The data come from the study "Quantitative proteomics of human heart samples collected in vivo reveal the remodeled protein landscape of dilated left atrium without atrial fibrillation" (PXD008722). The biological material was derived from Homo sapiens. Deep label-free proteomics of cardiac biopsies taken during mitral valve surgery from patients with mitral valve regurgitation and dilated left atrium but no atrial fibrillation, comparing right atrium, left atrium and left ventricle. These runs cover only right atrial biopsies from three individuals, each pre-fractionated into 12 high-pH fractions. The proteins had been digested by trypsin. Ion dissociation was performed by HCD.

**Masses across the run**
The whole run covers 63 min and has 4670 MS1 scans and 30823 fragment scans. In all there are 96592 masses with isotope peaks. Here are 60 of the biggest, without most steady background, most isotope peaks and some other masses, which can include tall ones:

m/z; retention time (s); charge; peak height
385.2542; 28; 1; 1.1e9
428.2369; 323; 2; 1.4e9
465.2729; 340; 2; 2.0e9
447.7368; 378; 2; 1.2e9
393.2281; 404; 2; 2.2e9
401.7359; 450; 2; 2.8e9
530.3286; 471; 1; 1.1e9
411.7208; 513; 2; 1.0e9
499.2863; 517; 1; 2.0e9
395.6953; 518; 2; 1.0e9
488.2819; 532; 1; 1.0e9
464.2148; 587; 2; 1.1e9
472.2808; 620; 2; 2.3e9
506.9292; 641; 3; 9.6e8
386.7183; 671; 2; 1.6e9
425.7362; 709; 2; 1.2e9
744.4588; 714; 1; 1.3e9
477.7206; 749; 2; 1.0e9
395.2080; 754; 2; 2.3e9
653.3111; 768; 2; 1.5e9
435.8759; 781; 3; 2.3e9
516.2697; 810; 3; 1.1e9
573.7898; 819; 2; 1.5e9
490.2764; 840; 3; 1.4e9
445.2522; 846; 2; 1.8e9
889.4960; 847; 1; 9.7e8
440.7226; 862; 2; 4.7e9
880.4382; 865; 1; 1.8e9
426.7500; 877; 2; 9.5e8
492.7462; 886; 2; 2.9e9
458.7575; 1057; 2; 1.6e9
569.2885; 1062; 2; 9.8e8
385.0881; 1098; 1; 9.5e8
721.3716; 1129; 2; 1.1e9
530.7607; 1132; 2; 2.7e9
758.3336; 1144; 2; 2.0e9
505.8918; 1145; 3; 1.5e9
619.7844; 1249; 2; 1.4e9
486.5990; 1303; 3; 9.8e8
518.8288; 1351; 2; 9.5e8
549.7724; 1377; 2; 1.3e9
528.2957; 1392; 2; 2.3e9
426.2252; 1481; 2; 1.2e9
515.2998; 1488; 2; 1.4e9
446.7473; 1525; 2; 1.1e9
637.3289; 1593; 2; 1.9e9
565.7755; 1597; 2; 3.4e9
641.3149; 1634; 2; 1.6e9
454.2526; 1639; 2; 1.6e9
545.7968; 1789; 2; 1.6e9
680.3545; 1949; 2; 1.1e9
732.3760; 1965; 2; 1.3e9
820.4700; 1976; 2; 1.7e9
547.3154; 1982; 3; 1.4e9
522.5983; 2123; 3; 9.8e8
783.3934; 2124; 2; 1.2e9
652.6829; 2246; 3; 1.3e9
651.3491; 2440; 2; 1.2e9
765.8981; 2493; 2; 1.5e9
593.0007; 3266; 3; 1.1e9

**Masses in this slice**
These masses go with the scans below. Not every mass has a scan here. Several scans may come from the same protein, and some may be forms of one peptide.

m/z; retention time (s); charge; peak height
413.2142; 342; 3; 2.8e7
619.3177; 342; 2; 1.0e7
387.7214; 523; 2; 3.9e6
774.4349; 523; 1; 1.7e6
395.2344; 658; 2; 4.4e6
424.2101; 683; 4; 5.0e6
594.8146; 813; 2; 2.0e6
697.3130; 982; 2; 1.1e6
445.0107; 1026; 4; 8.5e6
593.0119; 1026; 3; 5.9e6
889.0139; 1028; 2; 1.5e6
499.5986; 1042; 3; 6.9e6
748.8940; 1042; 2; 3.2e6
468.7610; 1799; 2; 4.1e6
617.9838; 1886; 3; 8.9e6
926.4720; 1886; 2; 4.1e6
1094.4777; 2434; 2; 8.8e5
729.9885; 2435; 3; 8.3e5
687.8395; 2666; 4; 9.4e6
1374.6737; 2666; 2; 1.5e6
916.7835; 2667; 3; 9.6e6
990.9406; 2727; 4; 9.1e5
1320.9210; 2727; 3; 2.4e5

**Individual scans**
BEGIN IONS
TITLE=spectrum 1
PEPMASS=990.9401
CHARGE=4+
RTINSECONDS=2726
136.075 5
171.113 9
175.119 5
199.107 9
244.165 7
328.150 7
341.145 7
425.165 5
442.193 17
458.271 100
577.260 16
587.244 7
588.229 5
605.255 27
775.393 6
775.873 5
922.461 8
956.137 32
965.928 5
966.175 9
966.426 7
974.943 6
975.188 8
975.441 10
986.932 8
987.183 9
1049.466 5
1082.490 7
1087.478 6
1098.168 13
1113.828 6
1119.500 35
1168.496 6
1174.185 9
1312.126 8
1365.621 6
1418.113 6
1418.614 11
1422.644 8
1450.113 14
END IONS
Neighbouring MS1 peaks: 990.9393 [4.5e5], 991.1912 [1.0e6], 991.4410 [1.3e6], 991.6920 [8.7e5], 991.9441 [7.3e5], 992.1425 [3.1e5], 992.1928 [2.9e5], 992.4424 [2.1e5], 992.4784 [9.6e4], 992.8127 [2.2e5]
Suggested sequence: TPENYPNAGLTM[Oxidation]NYC[Carbamidomethyl]RNPDADKGPWC[Carbamidomethyl]FTTDPSVR, 0.90
From: Plasminogen (PLG, P00747)
Ion assignments: 175.119 = y(1), 458.271 = y(4), 775.393 = y(7), 922.461 = y(8), 1082.490 = y(9), 1365.621 = y(11), 1422.644 = y(12), 775.873 = y(13)++, 974.943 = y(17)++, 1119.500 = y(29)+++, 199.107 = b(2), 328.150 = b(3), 442.193 = b(4), 605.255 = b(5), 1168.496 = b(30)+++, 966.426 = y(17)-NH3++, 425.165 = b(4)-NH3, 587.244 = b(5)-H2O, 588.229 = b(5)-NH3, 171.113 = a(2), 577.260 = a(5), 341.145 = PEN internal, 136.075 = imm Y, 975.441 = y(17)++ isotope

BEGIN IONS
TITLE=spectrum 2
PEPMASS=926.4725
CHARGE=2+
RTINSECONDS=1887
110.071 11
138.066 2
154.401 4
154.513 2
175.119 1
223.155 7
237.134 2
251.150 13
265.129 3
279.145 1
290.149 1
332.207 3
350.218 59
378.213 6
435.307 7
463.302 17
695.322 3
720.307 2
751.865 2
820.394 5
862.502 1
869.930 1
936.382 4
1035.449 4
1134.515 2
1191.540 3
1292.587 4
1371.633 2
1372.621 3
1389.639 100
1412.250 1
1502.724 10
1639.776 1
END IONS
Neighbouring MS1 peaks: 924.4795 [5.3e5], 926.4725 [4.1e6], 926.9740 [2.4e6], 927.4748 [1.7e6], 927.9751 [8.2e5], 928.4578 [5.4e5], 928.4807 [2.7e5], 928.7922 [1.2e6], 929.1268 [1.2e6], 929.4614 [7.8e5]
Suggested sequence: IVHLPTGVVSEC[Carbamidomethyl]QQER, 0.99
From: Peptide chain release factor 1-like, mitochondrial (MTRF1L, Q9UGC7)
Ion assignments: 175.119 = y(1), 720.307 = y(5), 936.382 = y(7), 1035.449 = y(8), 1134.515 = y(9), 1191.540 = y(10), 1292.587 = y(11), 1389.639 = y(12), 695.322 = y(12)++, 1502.724 = y(13), 751.865 = y(13)++, 1639.776 = y(14), 820.394 = y(14)++, 869.930 = y(15)++, 350.218 = b(3), 463.302 = b(4), 1371.633 = y(12)-H2O, 1372.621 = y(12)-NH3, 332.207 = b(3)-H2O, 435.307 = a(4), 223.155 = HL-CO internal, 237.134 = VH internal, 251.150 = HL internal, 110.071 = imm H

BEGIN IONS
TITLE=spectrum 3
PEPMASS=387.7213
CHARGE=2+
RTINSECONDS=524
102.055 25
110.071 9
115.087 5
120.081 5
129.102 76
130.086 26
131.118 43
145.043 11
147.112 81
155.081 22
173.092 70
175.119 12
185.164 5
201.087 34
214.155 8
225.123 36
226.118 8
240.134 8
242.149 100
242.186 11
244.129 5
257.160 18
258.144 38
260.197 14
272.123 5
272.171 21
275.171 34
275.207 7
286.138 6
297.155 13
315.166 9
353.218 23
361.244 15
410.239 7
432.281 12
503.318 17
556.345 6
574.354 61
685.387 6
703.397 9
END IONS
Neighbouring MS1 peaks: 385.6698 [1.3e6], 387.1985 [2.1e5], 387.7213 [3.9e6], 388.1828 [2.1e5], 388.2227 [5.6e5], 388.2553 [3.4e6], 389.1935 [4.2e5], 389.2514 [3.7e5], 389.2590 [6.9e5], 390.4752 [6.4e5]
Suggested sequence: AEAAATLK, 0.99
From: SAYSvFN domain-containing protein 1 (SAYSD1, Q9NPB0)
Ion assignments: 147.112 = y(1), 260.197 = y(2), 361.244 = y(3), 432.281 = y(4), 503.318 = y(5), 574.354 = y(6), 703.397 = y(7), 201.087 = b(2), 272.123 = b(3), 129.102 = y(1)-H2O, 130.086 = y(1)-NH3, 242.186 = y(2)-H2O, 556.345 = y(6)-H2O, 685.387 = y(7)-H2O, 173.092 = a(2), 244.129 = a(3), 315.166 = AAAT internal, 102.055 = imm E

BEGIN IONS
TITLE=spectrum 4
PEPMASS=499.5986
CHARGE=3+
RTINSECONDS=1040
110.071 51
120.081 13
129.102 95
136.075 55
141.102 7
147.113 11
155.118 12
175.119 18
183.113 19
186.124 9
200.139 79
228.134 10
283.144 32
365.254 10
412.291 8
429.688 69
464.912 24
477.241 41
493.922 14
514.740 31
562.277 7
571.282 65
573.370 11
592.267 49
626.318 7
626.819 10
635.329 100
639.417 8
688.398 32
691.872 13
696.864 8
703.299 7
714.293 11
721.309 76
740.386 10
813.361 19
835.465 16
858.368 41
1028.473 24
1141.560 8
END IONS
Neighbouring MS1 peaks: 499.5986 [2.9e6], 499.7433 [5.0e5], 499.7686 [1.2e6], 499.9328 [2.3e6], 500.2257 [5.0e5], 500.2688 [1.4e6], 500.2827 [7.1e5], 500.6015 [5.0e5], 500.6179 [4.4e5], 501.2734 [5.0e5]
Suggested sequence: NLKLGIHEDSTNR, 0.99
From: Heat shock protein HSP 90-beta (HSP90AB1, P08238)
Ion assignments: 175.119 = y(1), 477.241 = y(4), 592.267 = y(5), 721.309 = y(6), 858.368 = y(7), 429.688 = y(7)++, 1028.473 = y(9), 514.740 = y(9)++, 1141.560 = y(10), 571.282 = y(10)++, 635.329 = y(11)++, 691.872 = y(12)++, 228.134 = b(2), 639.417 = b(6), 703.299 = y(6)-H2O, 562.277 = y(10)-H2O++, 626.819 = y(11)-NH3++, 200.139 = a(2), 493.922 = precursor-NH3+++, 412.291 = LKLG internal, 110.071 = imm H

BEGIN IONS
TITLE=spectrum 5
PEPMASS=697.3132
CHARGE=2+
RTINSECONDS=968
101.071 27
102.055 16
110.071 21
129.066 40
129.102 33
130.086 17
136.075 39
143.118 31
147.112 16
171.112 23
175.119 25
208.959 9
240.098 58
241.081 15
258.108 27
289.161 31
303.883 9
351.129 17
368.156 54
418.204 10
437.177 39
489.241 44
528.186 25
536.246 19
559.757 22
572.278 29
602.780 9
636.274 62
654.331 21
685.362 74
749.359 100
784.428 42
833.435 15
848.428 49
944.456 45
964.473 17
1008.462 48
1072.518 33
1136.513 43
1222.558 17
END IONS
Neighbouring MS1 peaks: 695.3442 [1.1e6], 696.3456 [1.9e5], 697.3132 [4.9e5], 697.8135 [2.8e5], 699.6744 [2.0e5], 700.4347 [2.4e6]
Suggested sequence: EQQC[Carbamidomethyl]VIM[Oxidation]AENR, 0.99
From: Plasminogen (PLG, P00747) (or a close relative)
Ion assignments: 175.119 = y(1), 289.161 = y(2), 418.204 = y(3), 489.241 = y(4), 636.274 = y(5), 749.359 = y(6), 848.428 = y(7), 1008.462 = y(8), 1136.513 = y(9), 258.108 = b(2), 572.278 = y(5)-CH4SO, 685.362 = y(6)-CH4SO, 784.428 = y(7)-CH4SO, 944.456 = y(8)-CH4SO, 1072.518 = y(9)-CH4SO, 559.757 = y(9)-H2O++, 240.098 = b(2)-H2O, 241.081 = b(2)-NH3, 368.156 = b(3)-H2O, 528.186 = b(4)-H2O, 102.055 = a(1), 101.071 = imm Q

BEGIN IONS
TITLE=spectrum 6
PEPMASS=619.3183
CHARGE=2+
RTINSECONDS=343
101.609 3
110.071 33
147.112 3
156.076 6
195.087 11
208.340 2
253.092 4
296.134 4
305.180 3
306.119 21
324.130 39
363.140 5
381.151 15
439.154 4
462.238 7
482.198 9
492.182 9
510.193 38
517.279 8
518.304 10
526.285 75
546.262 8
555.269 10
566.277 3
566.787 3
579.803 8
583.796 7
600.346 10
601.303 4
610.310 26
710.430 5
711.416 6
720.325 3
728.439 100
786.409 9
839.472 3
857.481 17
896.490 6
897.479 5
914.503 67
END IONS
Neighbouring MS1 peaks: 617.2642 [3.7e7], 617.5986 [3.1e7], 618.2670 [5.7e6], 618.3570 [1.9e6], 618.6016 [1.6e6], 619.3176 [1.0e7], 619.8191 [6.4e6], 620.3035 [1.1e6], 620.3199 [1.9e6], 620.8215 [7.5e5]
Suggested sequence: ADHGEPIGRGTK, 0.99
From: Heat shock protein HSP 90-beta (HSP90AB1, P08238) (or a close relative)
Ion assignments: 147.112 = y(1), 305.180 = y(3), 518.304 = y(5), 728.439 = y(7), 857.481 = y(8), 914.503 = y(9), 526.285 = y(10)++, 583.796 = y(11)++, 324.130 = b(3), 381.151 = b(4), 510.193 = b(5), 720.325 = b(7), 546.262 = b(11)++, 710.430 = y(7)-H2O, 711.416 = y(7)-NH3, 839.472 = y(8)-H2O, 896.490 = y(9)-H2O, 897.479 = y(9)-NH3, 517.279 = y(10)-H2O++, 306.119 = b(3)-H2O, 363.140 = b(4)-H2O, 492.182 = b(5)-H2O, 296.134 = a(3), 482.198 = a(5), 610.310 = precursor-H2O++, 195.087 = HG internal, 253.092 = DH internal, 439.154 = DHGE internal, 110.071 = imm H

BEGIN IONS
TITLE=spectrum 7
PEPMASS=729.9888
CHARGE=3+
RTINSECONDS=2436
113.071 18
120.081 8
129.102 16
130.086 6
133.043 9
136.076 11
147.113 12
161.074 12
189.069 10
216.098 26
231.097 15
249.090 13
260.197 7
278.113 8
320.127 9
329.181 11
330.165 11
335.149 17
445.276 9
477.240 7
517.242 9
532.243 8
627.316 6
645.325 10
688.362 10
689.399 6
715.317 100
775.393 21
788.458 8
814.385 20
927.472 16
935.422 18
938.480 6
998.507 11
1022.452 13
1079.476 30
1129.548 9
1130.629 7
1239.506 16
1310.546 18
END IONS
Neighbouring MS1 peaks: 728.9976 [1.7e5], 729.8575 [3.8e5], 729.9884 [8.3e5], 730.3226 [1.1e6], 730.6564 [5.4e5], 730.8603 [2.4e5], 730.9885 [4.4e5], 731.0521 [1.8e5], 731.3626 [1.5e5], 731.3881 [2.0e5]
Suggested sequence: GMSQLITM[Oxidation]AC[Carbamidomethyl]GSC[Carbamidomethyl]SNENALK, 0.99
From: 4-aminobutyrate aminotransferase, mitochondrial (ABAT, P80404)
Ion assignments: 147.113 = y(1), 260.197 = y(2), 445.276 = y(4), 688.362 = y(6), 775.393 = y(7), 935.422 = y(8), 1022.452 = y(9), 1079.476 = y(10), 1239.506 = y(11), 1310.546 = y(12), 189.069 = b(2), 517.242 = b(5), 129.102 = y(1)-H2O, 130.086 = y(1)-NH3, 161.074 = a(2), 320.127 = TM[Oxidation]A internal, 329.181 = SQL internal, 133.043 = imm C(cam)

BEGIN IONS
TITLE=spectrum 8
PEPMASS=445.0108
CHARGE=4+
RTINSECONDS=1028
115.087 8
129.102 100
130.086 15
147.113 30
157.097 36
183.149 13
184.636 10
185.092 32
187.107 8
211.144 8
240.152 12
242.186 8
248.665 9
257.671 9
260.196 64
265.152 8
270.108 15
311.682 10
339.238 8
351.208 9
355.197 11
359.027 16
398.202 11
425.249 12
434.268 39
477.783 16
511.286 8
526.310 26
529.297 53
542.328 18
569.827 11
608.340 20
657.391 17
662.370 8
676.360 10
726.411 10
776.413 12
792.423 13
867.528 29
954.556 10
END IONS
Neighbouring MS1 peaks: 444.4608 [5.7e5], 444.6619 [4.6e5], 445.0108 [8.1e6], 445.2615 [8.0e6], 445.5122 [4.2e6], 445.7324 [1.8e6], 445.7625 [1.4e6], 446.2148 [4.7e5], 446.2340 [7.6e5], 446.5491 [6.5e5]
Suggested sequence: KKGVEPSPSPIKPGDIK, 0.99
From: Ubiquitin recognition factor in ER-associated degradation protein 1 (UFD1, Q92890)
Ion assignments: 147.113 = y(1), 260.196 = y(2), 529.297 = y(5), 265.152 = y(5)++, 657.391 = y(6), 867.528 = y(8), 434.268 = y(8)++, 954.556 = y(9), 477.783 = y(9)++, 526.310 = y(10)++, 351.208 = y(10)+++, 569.827 = y(11)++, 129.102 = b(2)++, 542.328 = b(5), 726.411 = b(7), 130.086 = y(1)-NH3, 242.186 = y(2)-H2O, 511.286 = y(5)-H2O, 311.682 = b(6)-NH3++, 355.197 = b(7)-NH3++, 157.097 = GV internal, 183.149 = PI-CO internal, 185.092 = PS internal, 211.144 = PI internal, 270.108 = PGD internal, 339.238 = PIK internal, 398.202 = KPGD internal, 608.340 = PIKPGD internal

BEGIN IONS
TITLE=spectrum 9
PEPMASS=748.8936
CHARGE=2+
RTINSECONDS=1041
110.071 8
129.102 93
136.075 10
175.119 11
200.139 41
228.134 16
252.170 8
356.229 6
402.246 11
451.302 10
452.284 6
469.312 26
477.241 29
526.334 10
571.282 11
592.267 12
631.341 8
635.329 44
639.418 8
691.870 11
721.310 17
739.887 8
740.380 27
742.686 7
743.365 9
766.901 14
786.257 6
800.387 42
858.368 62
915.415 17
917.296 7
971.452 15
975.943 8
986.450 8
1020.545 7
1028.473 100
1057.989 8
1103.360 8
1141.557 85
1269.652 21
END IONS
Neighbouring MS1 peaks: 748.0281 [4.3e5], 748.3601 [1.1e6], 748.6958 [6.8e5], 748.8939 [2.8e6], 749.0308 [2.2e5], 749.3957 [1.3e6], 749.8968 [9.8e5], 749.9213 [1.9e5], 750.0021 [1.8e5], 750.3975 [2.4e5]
Same neutral mass as scan 4, in a different charge state and at about the same time. Shared peaks include scan 4's y(5), y(6), y(7), y(9), y(10), y(10)++, y(11)++ and y(12)++.
Suggested sequence: NLKLGIHEDSTNR, 0.99
From: Heat shock protein HSP 90-beta (HSP90AB1, P08238)
Ion assignments: 175.119 = y(1), 477.241 = y(4), 592.267 = y(5), 721.310 = y(6), 858.368 = y(7), 971.452 = y(8), 1028.473 = y(9), 1141.557 = y(10), 571.282 = y(10)++, 1269.652 = y(11), 635.329 = y(11)++, 691.870 = y(12)++, 228.134 = b(2), 356.229 = b(3), 469.312 = b(4), 526.334 = b(5), 639.418 = b(6), 1020.545 = b(9), 451.302 = b(4)-H2O, 452.284 = b(4)-NH3, 200.139 = a(2), 739.887 = precursor-H2O++, 740.380 = precursor-NH3++, 110.071 = imm H

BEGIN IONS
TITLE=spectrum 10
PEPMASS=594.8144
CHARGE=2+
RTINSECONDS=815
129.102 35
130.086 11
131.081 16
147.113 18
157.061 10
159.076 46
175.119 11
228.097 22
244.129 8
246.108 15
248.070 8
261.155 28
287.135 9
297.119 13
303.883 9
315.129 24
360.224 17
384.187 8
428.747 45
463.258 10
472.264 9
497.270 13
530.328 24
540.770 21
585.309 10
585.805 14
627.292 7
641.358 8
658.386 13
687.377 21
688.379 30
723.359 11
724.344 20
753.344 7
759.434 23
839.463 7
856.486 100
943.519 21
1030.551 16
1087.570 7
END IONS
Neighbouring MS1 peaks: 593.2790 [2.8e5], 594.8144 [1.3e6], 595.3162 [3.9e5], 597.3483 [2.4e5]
Suggested sequence: TGSSPTQGIVNK, 0.99
From: C-Jun-amino-terminal kinase-interacting protein 3 (MAPK8IP3, Q9UPT6)
Ion assignments: 147.113 = y(1), 261.155 = y(2), 360.224 = y(3), 530.328 = y(5), 658.386 = y(6), 759.434 = y(7), 856.486 = y(8), 428.747 = y(8)++, 943.519 = y(9), 472.264 = y(9)++, 1030.551 = y(10), 1087.570 = y(11), 159.076 = b(2), 246.108 = b(3), 129.102 = y(1)-H2O, 130.086 = y(1)-NH3, 244.129 = y(2)-NH3, 641.358 = y(6)-NH3, 839.463 = y(8)-NH3, 463.258 = y(9)-H2O++, 228.097 = b(3)-H2O, 315.129 = b(4)-H2O, 131.081 = a(2), 585.805 = precursor-H2O++, 287.135 = TQG internal, 384.187 = PTQG internal, 497.270 = PTQGI internal

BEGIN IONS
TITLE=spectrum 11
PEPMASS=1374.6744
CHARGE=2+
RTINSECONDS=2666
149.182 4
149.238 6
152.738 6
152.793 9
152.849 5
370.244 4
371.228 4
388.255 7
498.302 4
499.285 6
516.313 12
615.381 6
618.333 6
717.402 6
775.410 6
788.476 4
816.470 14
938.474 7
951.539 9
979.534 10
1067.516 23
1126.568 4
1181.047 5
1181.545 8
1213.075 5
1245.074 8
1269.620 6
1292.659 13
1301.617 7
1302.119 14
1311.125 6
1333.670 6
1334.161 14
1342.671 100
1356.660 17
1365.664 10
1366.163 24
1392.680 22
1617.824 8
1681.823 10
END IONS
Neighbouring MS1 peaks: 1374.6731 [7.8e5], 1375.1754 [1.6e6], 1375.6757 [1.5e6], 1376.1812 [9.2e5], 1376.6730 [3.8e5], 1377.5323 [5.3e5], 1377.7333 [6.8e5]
Suggested sequence: KRGFEVVYM[Oxidation]TEPIDEYC[Carbamidomethyl]VQQLK, 0.99
From: Heat shock protein HSP 90-beta (HSP90AB1, P08238)
Ion assignments: 388.255 = y(3), 516.313 = y(4), 615.381 = y(5), 775.410 = y(6), 938.474 = y(7), 1067.516 = y(8), 1392.680 = y(11), 618.333 = b(5), 717.402 = b(6), 816.470 = b(7), 979.534 = b(8), 1126.568 = b(9), 1356.660 = b(11), 1681.823 = b(14), 1181.047 = b(19)++, 1245.074 = b(20)++, 1301.617 = b(21)++, 370.244 = y(3)-H2O, 371.228 = y(3)-NH3, 498.302 = y(4)-H2O, 499.285 = y(4)-NH3, 1302.119 = y(21)-NH3++, 1292.659 = b(11)-CH4SO, 1617.824 = b(14)-CH4SO, 788.476 = a(7), 951.539 = a(8), 1342.671 = precursor-CH4SO++, 1365.664 = precursor-H2O++, 1366.163 = precursor-NH3++, 1181.545 = b(19)++ isotope

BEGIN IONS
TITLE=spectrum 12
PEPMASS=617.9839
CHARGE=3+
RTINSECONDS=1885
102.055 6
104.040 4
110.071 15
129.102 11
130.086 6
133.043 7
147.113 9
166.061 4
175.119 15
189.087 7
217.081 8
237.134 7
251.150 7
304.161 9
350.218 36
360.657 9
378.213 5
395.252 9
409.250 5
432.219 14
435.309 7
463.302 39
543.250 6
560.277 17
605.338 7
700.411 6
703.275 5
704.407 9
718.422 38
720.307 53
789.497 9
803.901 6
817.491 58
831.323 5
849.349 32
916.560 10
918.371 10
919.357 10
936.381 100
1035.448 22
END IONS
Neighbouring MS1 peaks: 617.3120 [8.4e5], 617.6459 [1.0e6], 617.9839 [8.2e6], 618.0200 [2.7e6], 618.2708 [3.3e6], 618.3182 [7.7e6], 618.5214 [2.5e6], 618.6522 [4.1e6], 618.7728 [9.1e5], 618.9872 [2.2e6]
Same neutral mass as scan 2, in a different charge state and at about the same time. The peaks in common include scan 2's b(3), b(4), y(1), y(5), y(7) and y(8).
Suggested sequence: IVHLPTGVVSEC[Carbamidomethyl]QQER, 0.99
From: Peptide chain release factor 1-like, mitochondrial (MTRF1L, Q9UGC7)
Ion assignments: 175.119 = y(1), 304.161 = y(2), 432.219 = y(3), 560.277 = y(4), 720.307 = y(5), 360.657 = y(5)++, 849.349 = y(6), 936.381 = y(7), 1035.448 = y(8), 350.218 = b(3), 463.302 = b(4), 718.422 = b(7), 817.491 = b(8), 409.250 = b(8)++, 916.560 = b(9), 543.250 = y(4)-NH3, 703.275 = y(5)-NH3, 918.371 = y(7)-H2O, 919.357 = y(7)-NH3, 700.411 = b(7)-H2O, 435.309 = a(4), 789.497 = a(8), 189.087 = SE-CO internal, 217.081 = SE internal, 237.134 = VH internal, 251.150 = HL internal, 102.055 = imm E, 110.071 = imm H, 133.043 = imm C(cam)

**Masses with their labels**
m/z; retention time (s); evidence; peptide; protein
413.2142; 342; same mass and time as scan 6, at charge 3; ADHGEPIGRGTK; HSP90AB1 (or a close relative)
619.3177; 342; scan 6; ADHGEPIGRGTK; HSP90AB1 (or a close relative)
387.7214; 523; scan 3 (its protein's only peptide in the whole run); AEAAATLK; SAYSD1 (rests on one peptide)
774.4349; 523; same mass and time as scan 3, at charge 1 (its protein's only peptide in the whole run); AEAAATLK; SAYSD1 (rests on one peptide)
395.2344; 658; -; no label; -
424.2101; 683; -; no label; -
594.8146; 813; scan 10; TGSSPTQGIVNK; MAPK8IP3
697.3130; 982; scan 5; EQQC[Carbamidomethyl]VIM[Oxidation]AENR; PLG (or a close relative)
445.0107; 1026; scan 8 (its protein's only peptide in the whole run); KKGVEPSPSPIKPGDIK; UFD1 (rests on one peptide)
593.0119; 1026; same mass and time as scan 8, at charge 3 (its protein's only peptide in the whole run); KKGVEPSPSPIKPGDIK; UFD1 (rests on one peptide)
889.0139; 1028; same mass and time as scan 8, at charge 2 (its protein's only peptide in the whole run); KKGVEPSPSPIKPGDIK; UFD1 (rests on one peptide)
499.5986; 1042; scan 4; NLKLGIHEDSTNR; HSP90AB1
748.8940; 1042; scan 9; NLKLGIHEDSTNR; HSP90AB1
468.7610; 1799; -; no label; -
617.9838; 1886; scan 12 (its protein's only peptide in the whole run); IVHLPTGVVSEC[Carbamidomethyl]QQER; MTRF1L (rests on one peptide)
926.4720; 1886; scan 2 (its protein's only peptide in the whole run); IVHLPTGVVSEC[Carbamidomethyl]QQER; MTRF1L (rests on one peptide)
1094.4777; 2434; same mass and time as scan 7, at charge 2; GMSQLITM[Oxidation]AC[Carbamidomethyl]GSC[Carbamidomethyl]SNENALK; ABAT
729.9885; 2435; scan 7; GMSQLITM[Oxidation]AC[Carbamidomethyl]GSC[Carbamidomethyl]SNENALK; ABAT
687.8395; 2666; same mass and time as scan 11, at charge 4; KRGFEVVYM[Oxidation]TEPIDEYC[Carbamidomethyl]VQQLK; HSP90AB1
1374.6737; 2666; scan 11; KRGFEVVYM[Oxidation]TEPIDEYC[Carbamidomethyl]VQQLK; HSP90AB1
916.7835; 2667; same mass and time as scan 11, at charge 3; KRGFEVVYM[Oxidation]TEPIDEYC[Carbamidomethyl]VQQLK; HSP90AB1
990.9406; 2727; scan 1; TPENYPNAGLTM[Oxidation]NYC[Carbamidomethyl]RNPDADKGPWC[Carbamidomethyl]FTTDPSVR; PLG
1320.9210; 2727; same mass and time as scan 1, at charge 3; TPENYPNAGLTM[Oxidation]NYC[Carbamidomethyl]RNPDADKGPWC[Carbamidomethyl]FTTDPSVR; PLG

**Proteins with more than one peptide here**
- Scans 1 and 5: 2 peptides of Plasminogen (PLG, P00747). These scans cover residues 70-80 and 412-445 of its 810 residues. 1 of the peptides could also come from a close relative.
- Scans 4, 6, 9 and 11: 3 peptides of Heat shock protein HSP 90-beta (HSP90AB1, P08238). These scans cover residues 169-180, 436-448 and 505-526 of its 724 residues. 1 of the peptides could also come from a close relative.